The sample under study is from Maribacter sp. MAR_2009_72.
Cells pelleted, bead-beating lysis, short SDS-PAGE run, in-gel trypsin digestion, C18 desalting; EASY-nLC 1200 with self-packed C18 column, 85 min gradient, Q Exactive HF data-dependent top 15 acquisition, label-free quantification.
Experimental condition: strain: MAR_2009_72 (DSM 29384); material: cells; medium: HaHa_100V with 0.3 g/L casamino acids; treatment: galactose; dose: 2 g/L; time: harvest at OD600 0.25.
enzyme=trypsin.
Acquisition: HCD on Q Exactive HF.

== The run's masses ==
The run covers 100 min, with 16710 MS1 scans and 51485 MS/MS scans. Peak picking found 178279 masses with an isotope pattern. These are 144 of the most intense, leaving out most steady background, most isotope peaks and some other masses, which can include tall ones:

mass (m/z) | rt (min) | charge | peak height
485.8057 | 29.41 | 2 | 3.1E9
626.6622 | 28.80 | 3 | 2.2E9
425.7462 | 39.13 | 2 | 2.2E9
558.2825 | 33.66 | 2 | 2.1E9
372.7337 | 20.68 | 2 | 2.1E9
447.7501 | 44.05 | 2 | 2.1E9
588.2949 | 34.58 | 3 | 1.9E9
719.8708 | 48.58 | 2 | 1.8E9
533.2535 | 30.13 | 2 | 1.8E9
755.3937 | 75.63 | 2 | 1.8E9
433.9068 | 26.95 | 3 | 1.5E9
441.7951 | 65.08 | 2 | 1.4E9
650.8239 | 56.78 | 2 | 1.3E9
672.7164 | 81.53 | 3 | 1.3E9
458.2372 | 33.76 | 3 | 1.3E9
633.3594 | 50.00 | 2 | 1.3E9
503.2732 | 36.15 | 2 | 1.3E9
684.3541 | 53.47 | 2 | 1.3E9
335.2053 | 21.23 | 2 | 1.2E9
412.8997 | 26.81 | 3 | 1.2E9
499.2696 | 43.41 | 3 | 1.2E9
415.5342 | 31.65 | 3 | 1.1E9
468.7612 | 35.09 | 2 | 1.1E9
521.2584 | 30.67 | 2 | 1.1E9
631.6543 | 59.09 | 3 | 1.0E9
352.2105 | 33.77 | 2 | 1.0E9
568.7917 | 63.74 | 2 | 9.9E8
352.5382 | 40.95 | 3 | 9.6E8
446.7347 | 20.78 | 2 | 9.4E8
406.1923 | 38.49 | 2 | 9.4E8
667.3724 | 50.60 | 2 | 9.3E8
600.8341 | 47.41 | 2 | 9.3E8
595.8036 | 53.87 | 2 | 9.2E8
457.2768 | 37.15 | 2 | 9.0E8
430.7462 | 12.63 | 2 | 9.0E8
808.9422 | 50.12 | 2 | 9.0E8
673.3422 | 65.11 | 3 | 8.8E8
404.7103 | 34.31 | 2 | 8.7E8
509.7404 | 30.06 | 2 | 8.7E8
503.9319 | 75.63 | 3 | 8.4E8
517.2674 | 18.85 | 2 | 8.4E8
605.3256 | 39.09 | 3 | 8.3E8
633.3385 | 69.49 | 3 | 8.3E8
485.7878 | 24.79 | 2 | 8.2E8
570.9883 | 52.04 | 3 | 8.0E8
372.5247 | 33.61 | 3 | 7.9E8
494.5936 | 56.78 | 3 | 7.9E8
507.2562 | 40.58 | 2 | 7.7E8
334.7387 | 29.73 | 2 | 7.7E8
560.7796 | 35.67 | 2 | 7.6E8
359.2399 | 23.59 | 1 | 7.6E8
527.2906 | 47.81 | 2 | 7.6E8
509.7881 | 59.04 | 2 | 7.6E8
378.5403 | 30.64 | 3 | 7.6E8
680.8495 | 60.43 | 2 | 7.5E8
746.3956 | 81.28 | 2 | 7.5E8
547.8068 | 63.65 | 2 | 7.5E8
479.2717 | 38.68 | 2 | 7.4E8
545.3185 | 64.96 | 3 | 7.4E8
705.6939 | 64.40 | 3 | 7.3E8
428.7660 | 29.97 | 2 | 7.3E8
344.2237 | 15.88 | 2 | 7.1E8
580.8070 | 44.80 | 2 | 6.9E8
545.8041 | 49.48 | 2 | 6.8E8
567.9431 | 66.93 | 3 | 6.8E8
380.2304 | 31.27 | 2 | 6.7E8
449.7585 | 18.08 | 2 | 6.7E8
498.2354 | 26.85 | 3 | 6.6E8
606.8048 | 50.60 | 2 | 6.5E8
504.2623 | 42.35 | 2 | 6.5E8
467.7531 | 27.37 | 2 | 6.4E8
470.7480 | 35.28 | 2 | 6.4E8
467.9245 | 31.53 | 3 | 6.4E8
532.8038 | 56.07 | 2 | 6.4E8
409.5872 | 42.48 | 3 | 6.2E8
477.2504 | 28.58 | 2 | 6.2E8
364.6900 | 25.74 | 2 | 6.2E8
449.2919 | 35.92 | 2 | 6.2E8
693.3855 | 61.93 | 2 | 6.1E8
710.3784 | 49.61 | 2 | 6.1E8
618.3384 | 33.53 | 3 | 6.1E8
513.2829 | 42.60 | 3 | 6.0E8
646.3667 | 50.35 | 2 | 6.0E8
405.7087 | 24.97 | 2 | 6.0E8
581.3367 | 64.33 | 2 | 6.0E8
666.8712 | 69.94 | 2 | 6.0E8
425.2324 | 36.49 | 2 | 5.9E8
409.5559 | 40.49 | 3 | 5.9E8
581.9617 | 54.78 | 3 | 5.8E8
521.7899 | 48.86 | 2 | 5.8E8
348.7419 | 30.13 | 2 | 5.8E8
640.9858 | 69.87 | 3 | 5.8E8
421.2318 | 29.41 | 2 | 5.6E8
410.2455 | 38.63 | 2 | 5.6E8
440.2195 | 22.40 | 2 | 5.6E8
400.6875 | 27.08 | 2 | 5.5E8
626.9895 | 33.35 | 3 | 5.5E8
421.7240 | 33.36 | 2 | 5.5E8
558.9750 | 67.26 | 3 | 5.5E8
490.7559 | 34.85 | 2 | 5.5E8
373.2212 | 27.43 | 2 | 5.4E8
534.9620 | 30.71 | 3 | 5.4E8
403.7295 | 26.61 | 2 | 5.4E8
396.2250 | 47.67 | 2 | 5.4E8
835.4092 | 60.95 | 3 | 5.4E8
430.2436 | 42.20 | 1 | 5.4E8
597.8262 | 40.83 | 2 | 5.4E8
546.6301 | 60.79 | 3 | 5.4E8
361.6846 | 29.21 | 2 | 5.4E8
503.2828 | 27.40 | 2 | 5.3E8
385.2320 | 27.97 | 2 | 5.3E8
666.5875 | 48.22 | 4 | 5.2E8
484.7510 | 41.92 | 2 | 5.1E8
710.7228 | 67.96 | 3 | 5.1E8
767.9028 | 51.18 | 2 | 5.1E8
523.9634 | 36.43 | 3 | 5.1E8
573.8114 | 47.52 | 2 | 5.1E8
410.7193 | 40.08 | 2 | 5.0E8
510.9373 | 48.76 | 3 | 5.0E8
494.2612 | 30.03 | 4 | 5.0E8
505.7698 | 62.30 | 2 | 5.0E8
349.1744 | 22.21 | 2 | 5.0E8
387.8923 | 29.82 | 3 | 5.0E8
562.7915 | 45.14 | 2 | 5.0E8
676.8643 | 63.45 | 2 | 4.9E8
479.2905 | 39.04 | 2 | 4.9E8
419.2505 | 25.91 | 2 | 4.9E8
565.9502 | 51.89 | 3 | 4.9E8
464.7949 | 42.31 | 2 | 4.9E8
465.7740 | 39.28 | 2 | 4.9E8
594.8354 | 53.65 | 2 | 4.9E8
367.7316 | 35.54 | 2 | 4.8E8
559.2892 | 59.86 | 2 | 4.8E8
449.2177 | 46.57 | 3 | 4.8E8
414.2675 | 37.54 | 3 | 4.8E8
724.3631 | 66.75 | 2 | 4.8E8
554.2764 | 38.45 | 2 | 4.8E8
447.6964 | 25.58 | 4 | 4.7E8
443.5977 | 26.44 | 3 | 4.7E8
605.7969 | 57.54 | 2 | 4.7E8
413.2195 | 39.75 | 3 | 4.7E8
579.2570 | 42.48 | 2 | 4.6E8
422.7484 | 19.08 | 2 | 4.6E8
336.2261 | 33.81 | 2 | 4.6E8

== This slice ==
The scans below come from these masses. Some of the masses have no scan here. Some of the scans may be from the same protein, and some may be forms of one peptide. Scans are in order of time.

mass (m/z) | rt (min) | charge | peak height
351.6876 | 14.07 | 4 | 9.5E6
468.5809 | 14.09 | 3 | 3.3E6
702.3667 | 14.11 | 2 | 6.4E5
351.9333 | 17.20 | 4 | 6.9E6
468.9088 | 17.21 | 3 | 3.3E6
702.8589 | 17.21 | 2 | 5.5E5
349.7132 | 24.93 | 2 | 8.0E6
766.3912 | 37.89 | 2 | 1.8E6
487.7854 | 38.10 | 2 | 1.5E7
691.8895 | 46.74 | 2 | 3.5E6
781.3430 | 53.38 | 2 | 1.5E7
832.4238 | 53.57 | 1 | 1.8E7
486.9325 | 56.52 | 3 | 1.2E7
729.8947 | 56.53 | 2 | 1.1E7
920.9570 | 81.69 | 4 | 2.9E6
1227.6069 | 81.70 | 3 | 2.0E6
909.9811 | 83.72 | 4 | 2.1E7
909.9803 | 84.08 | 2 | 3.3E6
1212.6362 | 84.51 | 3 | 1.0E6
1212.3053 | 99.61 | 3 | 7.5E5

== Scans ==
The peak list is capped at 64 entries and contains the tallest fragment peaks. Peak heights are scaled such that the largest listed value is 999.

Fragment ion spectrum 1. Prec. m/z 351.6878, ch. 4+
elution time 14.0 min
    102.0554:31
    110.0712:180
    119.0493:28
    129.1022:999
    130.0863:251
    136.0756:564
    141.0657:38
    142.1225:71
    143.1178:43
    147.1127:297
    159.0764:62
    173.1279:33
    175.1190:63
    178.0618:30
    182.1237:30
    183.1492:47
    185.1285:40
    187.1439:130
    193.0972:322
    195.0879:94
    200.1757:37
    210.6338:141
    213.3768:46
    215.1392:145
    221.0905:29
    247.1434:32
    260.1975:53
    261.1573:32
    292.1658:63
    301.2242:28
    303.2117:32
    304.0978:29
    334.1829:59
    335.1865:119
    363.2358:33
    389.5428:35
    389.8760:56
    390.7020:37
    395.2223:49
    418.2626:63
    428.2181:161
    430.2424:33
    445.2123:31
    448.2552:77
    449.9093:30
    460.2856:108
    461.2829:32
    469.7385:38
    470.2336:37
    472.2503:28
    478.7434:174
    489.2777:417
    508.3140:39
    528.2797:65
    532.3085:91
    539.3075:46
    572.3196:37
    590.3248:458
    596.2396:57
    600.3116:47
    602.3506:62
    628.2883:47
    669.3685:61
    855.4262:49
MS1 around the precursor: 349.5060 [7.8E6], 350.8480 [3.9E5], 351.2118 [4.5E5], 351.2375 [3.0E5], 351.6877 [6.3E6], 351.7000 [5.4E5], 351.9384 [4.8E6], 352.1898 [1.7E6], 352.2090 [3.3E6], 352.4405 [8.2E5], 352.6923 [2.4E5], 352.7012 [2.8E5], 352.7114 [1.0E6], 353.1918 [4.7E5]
Marked peaks: 147.1127: y1 +K; 260.1975: y2 +I; 418.2626: y4 +GT; 532.3085: y5 +N; 669.3685: y6 +H; 335.1865: y6^2; 855.4262: y8 +GE; 428.2181: y8^2; 478.7434: y9^2 +T; 528.2797: y10^2 +V; 395.2223: y11^3 +K; 221.0905: b2 +GY; 448.2552: b4 +KV; 129.1022: y1-H2O; 130.0863: y1-NH3; 390.7020: y7-H2O^2; 469.7385: y9-H2O^2; 470.2336: y9-NH3^2; 430.2424: b4-H2O; 193.0972: a2; 141.0657: internal TG-H2O; 159.0764: internal TG; 187.1439: internal TI-CO; 215.1392: internal TI; 292.1658: internal YK; 102.0554: E immonium; 110.0712: H immonium; 136.0756: Y immonium
Peptide: GYKVTGEHNGTIK (prob. 99%)

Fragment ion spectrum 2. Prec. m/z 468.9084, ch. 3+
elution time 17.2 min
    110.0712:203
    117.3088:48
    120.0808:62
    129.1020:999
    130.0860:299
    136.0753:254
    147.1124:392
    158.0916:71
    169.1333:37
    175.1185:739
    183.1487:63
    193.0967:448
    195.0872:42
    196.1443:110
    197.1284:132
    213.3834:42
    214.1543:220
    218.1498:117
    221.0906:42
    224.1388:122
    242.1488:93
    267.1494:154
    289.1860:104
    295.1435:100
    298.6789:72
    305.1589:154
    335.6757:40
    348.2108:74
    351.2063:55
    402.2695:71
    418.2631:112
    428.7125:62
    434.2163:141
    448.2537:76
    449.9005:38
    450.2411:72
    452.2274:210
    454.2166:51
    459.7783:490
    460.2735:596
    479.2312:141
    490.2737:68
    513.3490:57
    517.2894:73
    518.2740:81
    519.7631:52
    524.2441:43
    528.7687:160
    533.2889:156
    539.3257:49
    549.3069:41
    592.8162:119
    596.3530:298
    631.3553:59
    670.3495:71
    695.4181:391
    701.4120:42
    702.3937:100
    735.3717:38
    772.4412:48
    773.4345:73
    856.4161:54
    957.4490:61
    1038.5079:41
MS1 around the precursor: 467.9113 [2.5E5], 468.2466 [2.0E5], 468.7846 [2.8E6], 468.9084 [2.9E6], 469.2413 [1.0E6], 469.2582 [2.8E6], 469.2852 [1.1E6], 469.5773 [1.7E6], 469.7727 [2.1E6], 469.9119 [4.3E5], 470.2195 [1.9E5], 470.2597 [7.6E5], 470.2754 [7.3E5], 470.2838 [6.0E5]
Relative to scan 1, the neutral mass is about 0.98 Da heavier. Shared peaks include that scan's b2, b4, y1 and y4. Moved by the same mass, divided by the ion's charge: that scan's y5 to 533.2889, y6 to 670.3495, y6^2 to 335.6757, y8 to 856.4161, y8^2 to 428.7125.
Marked peaks: 147.1124: y1 +K; 418.2631: y4 +GTI; 533.2889: y5 +N[+0.9840]; 267.1494: y5^2; 670.3495: y6 +H; 335.6757: y6^2; 856.4161: y8 +GE; 428.7125: y8^2; 957.4490: y9 +T; 479.2312: y9^2; 528.7687: y10^2 +V; 592.8162: y11^2 +K; 449.9005: y12^3 +Y; 221.0906: b2 +GY; 448.2537: b4 +KV; 549.3069: b5 +T; 735.3717: b7 +GE; 129.1020: y1-H2O; 130.0860: y1-NH3; 1038.5079: y10-H2O; 519.7631: y10-H2O^2; 193.0967: a2; 110.0712: H immonium; 136.0753: Y immonium
Peptide: GYKVTGEHN[+0.9840]GTIK (prob. 98%)

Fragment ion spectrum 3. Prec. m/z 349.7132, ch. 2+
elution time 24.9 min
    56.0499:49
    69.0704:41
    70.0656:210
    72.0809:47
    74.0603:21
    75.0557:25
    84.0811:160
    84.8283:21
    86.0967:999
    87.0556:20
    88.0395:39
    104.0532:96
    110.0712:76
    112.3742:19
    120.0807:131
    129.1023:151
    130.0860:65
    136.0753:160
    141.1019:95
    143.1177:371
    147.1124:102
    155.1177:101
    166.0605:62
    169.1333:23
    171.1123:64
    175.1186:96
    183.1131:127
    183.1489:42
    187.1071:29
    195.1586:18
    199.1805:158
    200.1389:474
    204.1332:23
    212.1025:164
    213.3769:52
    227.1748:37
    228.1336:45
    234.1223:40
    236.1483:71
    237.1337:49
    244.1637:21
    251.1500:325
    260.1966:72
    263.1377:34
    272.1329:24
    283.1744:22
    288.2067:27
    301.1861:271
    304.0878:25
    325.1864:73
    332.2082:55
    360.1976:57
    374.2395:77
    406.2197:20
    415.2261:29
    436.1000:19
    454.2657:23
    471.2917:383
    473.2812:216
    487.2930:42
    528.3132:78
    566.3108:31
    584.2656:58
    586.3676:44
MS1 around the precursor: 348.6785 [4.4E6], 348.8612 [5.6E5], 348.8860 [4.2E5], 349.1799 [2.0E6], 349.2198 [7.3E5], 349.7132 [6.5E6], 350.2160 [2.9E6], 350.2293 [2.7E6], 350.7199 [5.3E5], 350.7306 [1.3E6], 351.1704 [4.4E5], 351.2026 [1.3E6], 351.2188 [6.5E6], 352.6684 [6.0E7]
Marked peaks: 147.1124: y1 +K; 204.1332: y2 +G; 301.1861: y3 +P; 415.2261: y4 +N; 528.3132: y5 +L; 171.1123: b2 +GI; 129.1023: y1-H2O; 130.0860: y1-NH3; 187.1071: y2-NH3; 283.1744: y3-H2O; 143.1177: a2; 325.1864: internal LNP; 70.0656: P immonium; 84.0811: K-NH3 immonium; 86.0967: L/I immonium; 87.0556: N immonium
Peptide: GILNPGK (prob. 95%)

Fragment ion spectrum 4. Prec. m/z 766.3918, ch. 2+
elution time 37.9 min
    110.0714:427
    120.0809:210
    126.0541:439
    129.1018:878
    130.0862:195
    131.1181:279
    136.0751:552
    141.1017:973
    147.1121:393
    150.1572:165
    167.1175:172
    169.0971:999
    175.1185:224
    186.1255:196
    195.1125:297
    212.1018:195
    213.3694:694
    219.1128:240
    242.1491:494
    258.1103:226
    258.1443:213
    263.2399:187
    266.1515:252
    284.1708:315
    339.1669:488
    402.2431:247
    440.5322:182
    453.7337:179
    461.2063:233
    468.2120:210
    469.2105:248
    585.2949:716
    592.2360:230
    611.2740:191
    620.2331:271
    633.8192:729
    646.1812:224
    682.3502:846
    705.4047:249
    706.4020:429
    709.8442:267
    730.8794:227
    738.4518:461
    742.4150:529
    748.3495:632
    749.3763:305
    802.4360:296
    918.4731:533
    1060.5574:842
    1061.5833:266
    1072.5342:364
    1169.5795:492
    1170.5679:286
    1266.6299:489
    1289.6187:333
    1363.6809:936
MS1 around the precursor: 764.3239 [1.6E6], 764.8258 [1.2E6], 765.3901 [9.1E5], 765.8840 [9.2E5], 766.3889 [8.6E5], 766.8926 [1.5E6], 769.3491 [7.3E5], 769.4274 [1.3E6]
Marked peaks: 147.1121: y1 +K; 1072.5342: y9; 1169.5795: y10 +P; 585.2949: y10^2; 1266.6299: y11 +P; 633.8192: y11^2; 1363.6809: y12 +P; 682.3502: y12^2; 730.8794: y13^2 +P; 169.0971: b2 +AP; 266.1515: b3 +P; 129.1018: y1-H2O; 130.0862: y1-NH3; 141.1017: a2; 120.0809: F immonium; 136.0751: Y immonium
Peptide: APPPPPFYTTSQTK (prob. 90%)

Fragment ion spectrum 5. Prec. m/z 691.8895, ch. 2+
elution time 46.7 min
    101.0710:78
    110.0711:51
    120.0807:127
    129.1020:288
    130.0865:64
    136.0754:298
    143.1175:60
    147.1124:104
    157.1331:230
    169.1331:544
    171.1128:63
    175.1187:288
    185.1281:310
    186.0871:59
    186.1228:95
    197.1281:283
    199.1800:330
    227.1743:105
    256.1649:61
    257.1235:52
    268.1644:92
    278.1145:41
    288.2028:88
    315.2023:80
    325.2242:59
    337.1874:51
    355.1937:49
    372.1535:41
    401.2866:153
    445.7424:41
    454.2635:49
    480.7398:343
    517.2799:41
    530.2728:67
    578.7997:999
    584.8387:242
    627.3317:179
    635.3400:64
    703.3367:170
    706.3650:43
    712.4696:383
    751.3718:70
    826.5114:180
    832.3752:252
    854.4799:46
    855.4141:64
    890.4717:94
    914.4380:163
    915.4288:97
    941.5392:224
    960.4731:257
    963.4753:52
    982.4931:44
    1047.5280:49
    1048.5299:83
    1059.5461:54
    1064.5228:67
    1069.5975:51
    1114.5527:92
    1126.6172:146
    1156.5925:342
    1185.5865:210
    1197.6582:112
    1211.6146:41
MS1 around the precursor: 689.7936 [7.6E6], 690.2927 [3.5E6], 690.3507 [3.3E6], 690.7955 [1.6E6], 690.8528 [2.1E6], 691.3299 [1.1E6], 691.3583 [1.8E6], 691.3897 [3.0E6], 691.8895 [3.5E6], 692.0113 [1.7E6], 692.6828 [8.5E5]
Marked peaks: 175.1187: y1 +R; 288.2028: y2 +L; 401.2866: y3 +I; 712.4696: y6 +PTI; 826.5114: y7 +N; 941.5392: y8 +D; 1069.5975: y9 +Q; 1126.6172: y10 +G; 1197.6582: y11 +A; 185.1281: b2 +AL; 256.1649: b3 +A; 157.1331: a2; 257.1235: internal AGQ; 372.1535: internal AGQD; 101.0710: Q immonium
Peptide: ALAGQDNPTIILR with an M+1 precursor (prob. 90%)

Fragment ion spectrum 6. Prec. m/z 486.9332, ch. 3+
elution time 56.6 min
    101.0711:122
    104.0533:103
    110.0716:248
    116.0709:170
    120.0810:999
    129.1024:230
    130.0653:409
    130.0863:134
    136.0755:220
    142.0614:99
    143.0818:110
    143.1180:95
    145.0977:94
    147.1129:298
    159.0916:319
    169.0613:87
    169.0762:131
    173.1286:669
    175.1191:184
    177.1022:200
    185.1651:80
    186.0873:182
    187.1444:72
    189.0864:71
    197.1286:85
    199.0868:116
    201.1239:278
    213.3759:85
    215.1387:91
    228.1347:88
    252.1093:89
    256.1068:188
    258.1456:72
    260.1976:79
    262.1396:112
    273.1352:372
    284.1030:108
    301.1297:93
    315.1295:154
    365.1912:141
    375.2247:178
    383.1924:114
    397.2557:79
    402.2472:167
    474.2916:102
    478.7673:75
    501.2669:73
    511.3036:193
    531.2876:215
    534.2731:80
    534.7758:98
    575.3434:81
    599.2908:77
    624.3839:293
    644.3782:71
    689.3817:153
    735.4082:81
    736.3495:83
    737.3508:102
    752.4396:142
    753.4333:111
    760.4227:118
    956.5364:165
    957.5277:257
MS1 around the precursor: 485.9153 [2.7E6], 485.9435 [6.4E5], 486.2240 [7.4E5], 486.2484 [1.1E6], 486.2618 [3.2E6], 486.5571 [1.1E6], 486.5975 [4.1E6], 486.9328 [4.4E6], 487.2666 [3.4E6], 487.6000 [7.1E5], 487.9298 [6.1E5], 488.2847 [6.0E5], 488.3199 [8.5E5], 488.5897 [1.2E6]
Marked peaks: 147.1129: y1 +K; 262.1396: y2 +D; 375.2247: y3 +L; 474.2916: y4 +V; 575.3434: y5 +T; 689.3817: y6 +N; 760.4227: y7 +A; 186.0873: b2 +AN; 315.1295: b3 +E; 129.1024: y1-H2O; 130.0863: y1-NH3; 169.0613: b2-NH3
Peptide: ANELVTAANTVLDK (prob. 99%)

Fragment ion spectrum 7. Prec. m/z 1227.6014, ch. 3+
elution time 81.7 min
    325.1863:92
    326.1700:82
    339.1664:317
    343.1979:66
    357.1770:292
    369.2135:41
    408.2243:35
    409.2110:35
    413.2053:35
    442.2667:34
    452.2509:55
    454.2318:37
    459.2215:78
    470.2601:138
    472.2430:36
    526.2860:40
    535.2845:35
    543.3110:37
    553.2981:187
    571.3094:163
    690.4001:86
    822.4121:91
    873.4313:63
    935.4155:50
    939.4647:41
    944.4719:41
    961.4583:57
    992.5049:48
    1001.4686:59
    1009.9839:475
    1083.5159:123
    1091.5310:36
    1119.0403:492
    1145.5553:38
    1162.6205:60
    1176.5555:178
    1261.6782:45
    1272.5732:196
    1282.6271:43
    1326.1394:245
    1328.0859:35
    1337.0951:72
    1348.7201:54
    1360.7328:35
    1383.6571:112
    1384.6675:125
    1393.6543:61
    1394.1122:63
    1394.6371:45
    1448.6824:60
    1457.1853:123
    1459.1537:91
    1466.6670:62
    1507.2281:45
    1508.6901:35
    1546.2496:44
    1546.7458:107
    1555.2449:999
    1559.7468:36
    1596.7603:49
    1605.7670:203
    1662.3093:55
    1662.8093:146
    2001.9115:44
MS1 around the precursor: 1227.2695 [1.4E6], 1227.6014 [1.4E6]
Marked peaks: 939.4647: y8; 1596.7603: y13; 961.4583: y16^2 +PVE; 1009.9839: y17^2 +P; 1083.5159: y18^2 +F; 1119.0403: y19^2 +A; 1176.5555: y20^2 +D; 1282.6271: y22^2 +LV; 1326.1394: y23^2 +S; 1383.6571: y24^2 +D; 1457.1853: y25^2 +F; 1555.2449: y27^2 +PV; 1605.7670: y28^2 +T; 1662.3093: y29^2 +L; 357.1770: b3 +EVQ; 470.2601: b4 +L; 571.3094: b5 +T; 2001.9115: y17-NH3; 1001.4686: y17-NH3^2; 1448.6824: y25-NH3^2; 1546.2496: y27-H2O^2; 1546.7458: y27-NH3^2; 339.1664: b3-H2O; 452.2509: b4-H2O; 553.2981: b5-H2O; 442.2667: a4; 543.3110: a5; 325.1863: internal QLT-H2O; 326.1700: internal PVE; 343.1979: internal QLT; 459.2215: internal PVFD; 1662.8093: y29^2 iso1
Peptide: EVQLTPVFDSLVDAFPPVENEEERFMSLANTR with an M+1 precursor (prob. 90%)

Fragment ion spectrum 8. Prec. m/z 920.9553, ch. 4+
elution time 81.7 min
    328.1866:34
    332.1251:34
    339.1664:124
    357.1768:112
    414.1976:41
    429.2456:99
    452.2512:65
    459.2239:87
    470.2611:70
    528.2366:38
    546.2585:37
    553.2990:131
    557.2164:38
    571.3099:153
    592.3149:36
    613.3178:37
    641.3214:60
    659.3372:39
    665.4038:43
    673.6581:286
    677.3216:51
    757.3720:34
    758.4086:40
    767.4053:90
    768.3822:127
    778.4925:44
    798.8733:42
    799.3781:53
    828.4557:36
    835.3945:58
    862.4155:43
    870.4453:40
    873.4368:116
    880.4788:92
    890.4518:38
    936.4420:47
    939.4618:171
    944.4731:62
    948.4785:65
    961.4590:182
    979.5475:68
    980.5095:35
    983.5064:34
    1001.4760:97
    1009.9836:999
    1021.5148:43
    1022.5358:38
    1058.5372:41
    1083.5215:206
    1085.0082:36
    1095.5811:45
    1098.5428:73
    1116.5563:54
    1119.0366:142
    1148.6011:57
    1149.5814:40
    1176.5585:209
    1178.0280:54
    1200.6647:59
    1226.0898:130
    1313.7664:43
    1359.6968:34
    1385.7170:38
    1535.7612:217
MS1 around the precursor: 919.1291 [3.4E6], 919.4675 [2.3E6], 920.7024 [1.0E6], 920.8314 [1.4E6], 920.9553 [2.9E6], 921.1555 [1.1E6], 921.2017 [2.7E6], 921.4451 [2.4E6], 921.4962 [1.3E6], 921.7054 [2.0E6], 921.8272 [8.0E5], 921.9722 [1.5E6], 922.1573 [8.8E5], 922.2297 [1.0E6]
Marked peaks: 939.4618: y8; 1095.5811: y9 +R; 798.8733: y13^2; 961.4590: y16^2 +PVE; 1009.9836: y17^2 +P; 673.6581: y17^3; 1083.5215: y18^2 +F; 1119.0366: y19^2 +A; 1176.5585: y20^2 +D; 1226.0898: y21^2 +V; 357.1768: b3 +EVQ; 470.2611: b4 +L; 571.3099: b5 +T; 1116.5563: b10; 1001.4760: y17-NH3^2; 339.1664: b3-H2O; 452.2512: b4-H2O; 553.2990: b5-H2O; 1098.5428: b10-H2O; 328.1866: internal LVD; 459.2239: internal PVFD; 546.2585: internal PVFDS; 659.3372: internal PVFDSL; 799.3781: y13^2 iso1
Peptide: EVQLTPVFDSLVDAFPPVENEEERFMSLANTR with an M+1 precursor (prob. 90%)

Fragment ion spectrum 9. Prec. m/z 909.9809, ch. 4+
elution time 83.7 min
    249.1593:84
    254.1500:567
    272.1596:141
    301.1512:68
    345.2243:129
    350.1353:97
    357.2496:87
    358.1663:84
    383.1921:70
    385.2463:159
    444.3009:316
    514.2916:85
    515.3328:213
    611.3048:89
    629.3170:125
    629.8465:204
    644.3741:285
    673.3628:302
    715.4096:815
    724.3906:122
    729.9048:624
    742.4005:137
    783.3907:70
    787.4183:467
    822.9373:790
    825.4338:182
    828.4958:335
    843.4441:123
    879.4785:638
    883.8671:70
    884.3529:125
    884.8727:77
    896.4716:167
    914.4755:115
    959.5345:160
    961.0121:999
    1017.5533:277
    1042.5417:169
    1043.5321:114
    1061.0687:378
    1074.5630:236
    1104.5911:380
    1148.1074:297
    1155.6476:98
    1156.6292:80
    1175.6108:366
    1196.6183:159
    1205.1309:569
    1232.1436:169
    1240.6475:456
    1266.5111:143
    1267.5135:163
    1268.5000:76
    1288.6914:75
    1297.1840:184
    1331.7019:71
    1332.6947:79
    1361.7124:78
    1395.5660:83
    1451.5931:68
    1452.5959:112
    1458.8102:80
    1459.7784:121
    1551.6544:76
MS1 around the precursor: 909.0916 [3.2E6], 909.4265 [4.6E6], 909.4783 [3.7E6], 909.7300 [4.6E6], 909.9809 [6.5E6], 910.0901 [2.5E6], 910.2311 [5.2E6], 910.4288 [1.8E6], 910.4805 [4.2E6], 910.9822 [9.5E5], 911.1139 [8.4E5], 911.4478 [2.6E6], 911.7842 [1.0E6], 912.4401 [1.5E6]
Marked peaks: 444.3009: y3 +LRR; 629.8465: y12^2; 673.3628: y13^2 +S; 1458.8102: y14 +I; 729.9048: y14^2; 787.4183: y15^2 +D; 822.9373: y16^2 +A; 879.4785: y17^2 +L; 961.0121: y18^2 +Y; 1017.5533: y19^2 +I; 1061.0687: y20^2 +S; 1104.5911: y21^2 +S; 1148.1074: y22^2 +S; 1205.1309: y23^2 +N; 1240.6475: y24^2 +A; 1297.1840: y25^2 +L; 272.1596: b3 +ATV; 385.2463: b4 +I; 514.2916: b5 +E; 629.3170: b6 +D; 742.4005: b7 +L; 843.4441: b8 +T; 914.4755: b9 +A; 1042.5417: b10 +Q; 1155.6476: b11 +L; 1196.6183: y23-NH3^2; 1232.1436: y24-NH3^2; 1288.6914: y25-NH3^2; 254.1500: b3-H2O; 611.3048: b6-H2O; 724.3906: b7-H2O; 825.4338: b8-H2O; 896.4716: b9-H2O; 357.2496: a4; 301.1512: internal TAQ
Peptide: ATVIEDLTAQLANSSSIYLADISGLNAGVTSDLRR with an M+2 precursor (prob. 98%)

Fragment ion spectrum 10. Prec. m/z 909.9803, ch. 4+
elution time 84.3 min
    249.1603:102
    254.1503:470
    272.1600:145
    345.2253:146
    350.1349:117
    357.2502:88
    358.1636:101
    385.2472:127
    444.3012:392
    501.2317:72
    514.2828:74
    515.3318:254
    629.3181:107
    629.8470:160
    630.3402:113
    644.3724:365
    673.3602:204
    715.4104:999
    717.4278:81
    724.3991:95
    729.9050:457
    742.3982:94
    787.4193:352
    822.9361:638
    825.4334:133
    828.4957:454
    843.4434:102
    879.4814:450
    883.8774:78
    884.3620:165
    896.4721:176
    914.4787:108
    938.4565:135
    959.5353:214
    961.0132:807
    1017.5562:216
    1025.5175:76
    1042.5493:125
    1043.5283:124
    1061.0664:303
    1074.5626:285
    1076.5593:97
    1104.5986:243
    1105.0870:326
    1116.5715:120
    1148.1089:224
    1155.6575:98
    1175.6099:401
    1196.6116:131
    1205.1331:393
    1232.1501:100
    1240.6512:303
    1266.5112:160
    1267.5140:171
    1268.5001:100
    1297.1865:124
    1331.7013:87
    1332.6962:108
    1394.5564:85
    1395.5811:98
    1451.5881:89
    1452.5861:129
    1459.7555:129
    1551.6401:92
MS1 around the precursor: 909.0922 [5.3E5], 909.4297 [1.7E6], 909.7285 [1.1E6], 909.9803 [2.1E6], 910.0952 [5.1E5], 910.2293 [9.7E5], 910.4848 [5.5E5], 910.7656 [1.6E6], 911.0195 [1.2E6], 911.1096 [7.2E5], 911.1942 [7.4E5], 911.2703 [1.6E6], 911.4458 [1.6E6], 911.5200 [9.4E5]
Marked peaks: 444.3012: y3 +LRR; 629.8470: y12^2; 673.3602: y13^2 +S; 729.9050: y14^2 +I; 787.4193: y15^2 +D; 822.9361: y16^2 +A; 879.4814: y17^2 +L; 961.0132: y18^2 +Y; 1017.5562: y19^2 +I; 1061.0664: y20^2 +S; 1104.5986: y21^2 +S; 1148.1089: y22^2 +S; 1205.1331: y23^2 +N; 1240.6512: y24^2 +A; 1297.1865: y25^2 +L; 272.1600: b3 +ATV; 385.2472: b4 +I; 514.2828: b5 +E; 629.3181: b6 +D; 742.3982: b7 +L; 843.4434: b8 +T; 914.4787: b9 +A; 1042.5493: b10 +Q; 1196.6116: y23-NH3^2; 1232.1501: y24-NH3^2; 254.1503: b3-H2O; 724.3991: b7-H2O; 825.4334: b8-H2O; 896.4721: b9-H2O; 1025.5175: b10-NH3; 357.2502: a4; 358.1636: internal IED
Peptide: ATVIEDLTAQLANSSSIYLADISGLNAGVTSDLRR with an M+2 precursor (prob. 95%)

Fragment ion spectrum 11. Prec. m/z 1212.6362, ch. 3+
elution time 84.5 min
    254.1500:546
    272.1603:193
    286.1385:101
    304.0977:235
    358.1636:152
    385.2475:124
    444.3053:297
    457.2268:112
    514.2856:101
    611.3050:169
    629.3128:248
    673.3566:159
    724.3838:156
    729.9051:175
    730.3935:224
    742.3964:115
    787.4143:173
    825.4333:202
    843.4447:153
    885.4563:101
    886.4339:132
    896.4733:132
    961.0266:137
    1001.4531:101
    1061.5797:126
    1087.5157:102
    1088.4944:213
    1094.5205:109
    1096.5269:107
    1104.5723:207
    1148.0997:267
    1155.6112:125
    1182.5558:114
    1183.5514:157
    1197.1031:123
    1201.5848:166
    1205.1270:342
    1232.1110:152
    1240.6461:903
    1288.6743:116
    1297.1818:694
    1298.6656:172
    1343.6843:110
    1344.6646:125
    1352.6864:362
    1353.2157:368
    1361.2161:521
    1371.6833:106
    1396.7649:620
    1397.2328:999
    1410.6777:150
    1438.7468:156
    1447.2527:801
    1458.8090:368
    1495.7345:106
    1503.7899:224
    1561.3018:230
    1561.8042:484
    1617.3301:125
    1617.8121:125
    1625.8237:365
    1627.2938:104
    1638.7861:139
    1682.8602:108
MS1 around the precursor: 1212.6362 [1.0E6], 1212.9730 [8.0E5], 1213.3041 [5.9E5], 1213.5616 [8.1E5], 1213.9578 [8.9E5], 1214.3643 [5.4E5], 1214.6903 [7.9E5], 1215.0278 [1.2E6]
Marked peaks: 444.3053: y3 +LRR; 673.3566: y13^2; 1458.8090: y14 +I; 729.9051: y14^2; 787.4143: y15^2 +D; 961.0266: y18^2 +YLA; 1104.5723: y21^2 +SSI; 1148.0997: y22^2 +S; 1205.1270: y23^2 +N; 1240.6461: y24^2 +A; 1297.1818: y25^2 +L; 1361.2161: y26^2 +Q; 1447.2527: y28^2 +TA; 1503.7899: y29^2 +L; 1561.3018: y30^2 +D; 1625.8237: y31^2 +E; 272.1603: b3 +ATV; 385.2475: b4 +I; 514.2856: b5 +E; 629.3128: b6 +D; 742.3964: b7 +L; 843.4447: b8 +T; 1155.6112: b11 +AQL; 730.3935: y6-NH3; 1232.1110: y24-NH3^2; 1288.6743: y25-NH3^2; 1352.6864: y26-NH3^2; 1438.7468: y28-NH3^2; 1617.3301: y31-NH3^2; 254.1500: b3-H2O; 611.3050: b6-H2O; 724.3838: b7-H2O; 825.4333: b8-H2O; 896.4733: b9-H2O; 358.1636: internal IED; 457.2268: internal VIED; 1561.8042: y30^2 iso1
Peptide: ATVIEDLTAQLANSSSIYLADISGLNAGVTSDLRR with an M+1 precursor (prob. 99%)

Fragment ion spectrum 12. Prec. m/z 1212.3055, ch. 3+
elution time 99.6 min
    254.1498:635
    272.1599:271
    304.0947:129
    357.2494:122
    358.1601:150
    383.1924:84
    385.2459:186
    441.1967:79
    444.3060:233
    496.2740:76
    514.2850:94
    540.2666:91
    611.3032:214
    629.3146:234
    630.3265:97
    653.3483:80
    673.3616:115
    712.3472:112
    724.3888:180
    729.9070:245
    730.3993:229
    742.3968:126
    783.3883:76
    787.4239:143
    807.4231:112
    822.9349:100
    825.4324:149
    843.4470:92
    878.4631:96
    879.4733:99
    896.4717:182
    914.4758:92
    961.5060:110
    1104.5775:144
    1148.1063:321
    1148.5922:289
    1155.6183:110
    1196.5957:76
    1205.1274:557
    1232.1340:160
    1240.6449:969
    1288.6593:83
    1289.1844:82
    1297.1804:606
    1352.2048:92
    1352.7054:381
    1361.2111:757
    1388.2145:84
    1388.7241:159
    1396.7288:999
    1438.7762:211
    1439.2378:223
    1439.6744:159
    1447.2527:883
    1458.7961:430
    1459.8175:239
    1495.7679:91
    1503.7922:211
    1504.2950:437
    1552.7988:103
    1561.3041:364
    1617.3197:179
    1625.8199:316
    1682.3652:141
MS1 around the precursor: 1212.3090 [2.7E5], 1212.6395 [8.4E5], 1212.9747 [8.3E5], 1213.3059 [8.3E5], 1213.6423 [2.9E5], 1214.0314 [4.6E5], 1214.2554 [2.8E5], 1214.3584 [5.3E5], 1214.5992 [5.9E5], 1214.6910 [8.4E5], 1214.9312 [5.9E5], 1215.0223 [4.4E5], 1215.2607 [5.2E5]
Marked peaks: 444.3060: y3 +LRR; 673.3616: y13^2; 1458.7961: y14 +I; 729.9070: y14^2; 787.4239: y15^2 +D; 822.9349: y16^2 +A; 879.4733: y17^2 +L; 1104.5775: y21^2; 1148.1063: y22^2 +S; 1205.1274: y23^2 +N; 1240.6449: y24^2 +A; 1297.1804: y25^2 +L; 1361.2111: y26^2 +Q; 1396.7288: y27^2 +A; 1447.2527: y28^2 +T; 1503.7922: y29^2 +L; 1561.3041: y30^2 +D; 1625.8199: y31^2 +E; 1682.3652: y32^2 +I; 272.1599: b3 +ATV; 385.2459: b4 +I; 514.2850: b5 +E; 629.3146: b6 +D; 742.3968: b7 +L; 843.4470: b8 +T; 914.4758: b9 +A; 1155.6183: b11 +QL; 1196.5957: y23-NH3^2; 1232.1340: y24-NH3^2; 1288.6593: y25-NH3^2; 1352.2048: y26-H2O^2; 1352.7054: y26-NH3^2; 1388.2145: y27-NH3^2; 1552.7988: y30-NH3^2; 1617.3197: y31-NH3^2; 254.1498: b3-H2O; 496.2740: b5-H2O; 611.3032: b6-H2O; 724.3888: b7-H2O; 825.4324: b8-H2O; 896.4717: b9-H2O; 357.2494: a4; 358.1601: internal IED; 1388.7241: y27-NH3^2 iso1; 1504.2950: y29^2 iso1
Peptide: ATVIEDLTAQLANSSSIYLADISGLNAGVTSDLRR (prob. 99%)

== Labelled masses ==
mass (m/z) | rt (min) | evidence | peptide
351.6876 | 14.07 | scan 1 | GYKVTGEHNGTIK
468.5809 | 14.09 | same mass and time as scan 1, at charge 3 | GYKVTGEHNGTIK
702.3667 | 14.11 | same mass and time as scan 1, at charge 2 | GYKVTGEHNGTIK
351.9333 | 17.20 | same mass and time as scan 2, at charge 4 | GYKVTGEHN[+0.9840]GTIK
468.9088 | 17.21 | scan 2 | GYKVTGEHN[+0.9840]GTIK
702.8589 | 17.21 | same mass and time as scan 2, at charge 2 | GYKVTGEHN[+0.9840]GTIK
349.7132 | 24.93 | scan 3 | GILNPGK
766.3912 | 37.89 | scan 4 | APPPPPFYTTSQTK
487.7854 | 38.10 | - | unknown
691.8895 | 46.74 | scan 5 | ALAGQDNPTIILR with an M+1 precursor
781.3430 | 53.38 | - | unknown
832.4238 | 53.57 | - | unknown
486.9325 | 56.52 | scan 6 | ANELVTAANTVLDK
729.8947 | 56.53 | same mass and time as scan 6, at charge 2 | ANELVTAANTVLDK
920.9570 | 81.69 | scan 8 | EVQLTPVFDSLVDAFPPVENEEERFMSLANTR with an M+1 precursor
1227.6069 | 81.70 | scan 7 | EVQLTPVFDSLVDAFPPVENEEERFMSLANTR with an M+1 precursor
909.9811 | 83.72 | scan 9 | ATVIEDLTAQLANSSSIYLADISGLNAGVTSDLRR with an M+2 precursor
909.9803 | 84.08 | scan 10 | ATVIEDLTAQLANSSSIYLADISGLNAGVTSDLRR with an M+2 precursor
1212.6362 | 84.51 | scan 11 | ATVIEDLTAQLANSSSIYLADISGLNAGVTSDLRR with an M+1 precursor
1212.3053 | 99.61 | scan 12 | ATVIEDLTAQLANSSSIYLADISGLNAGVTSDLRR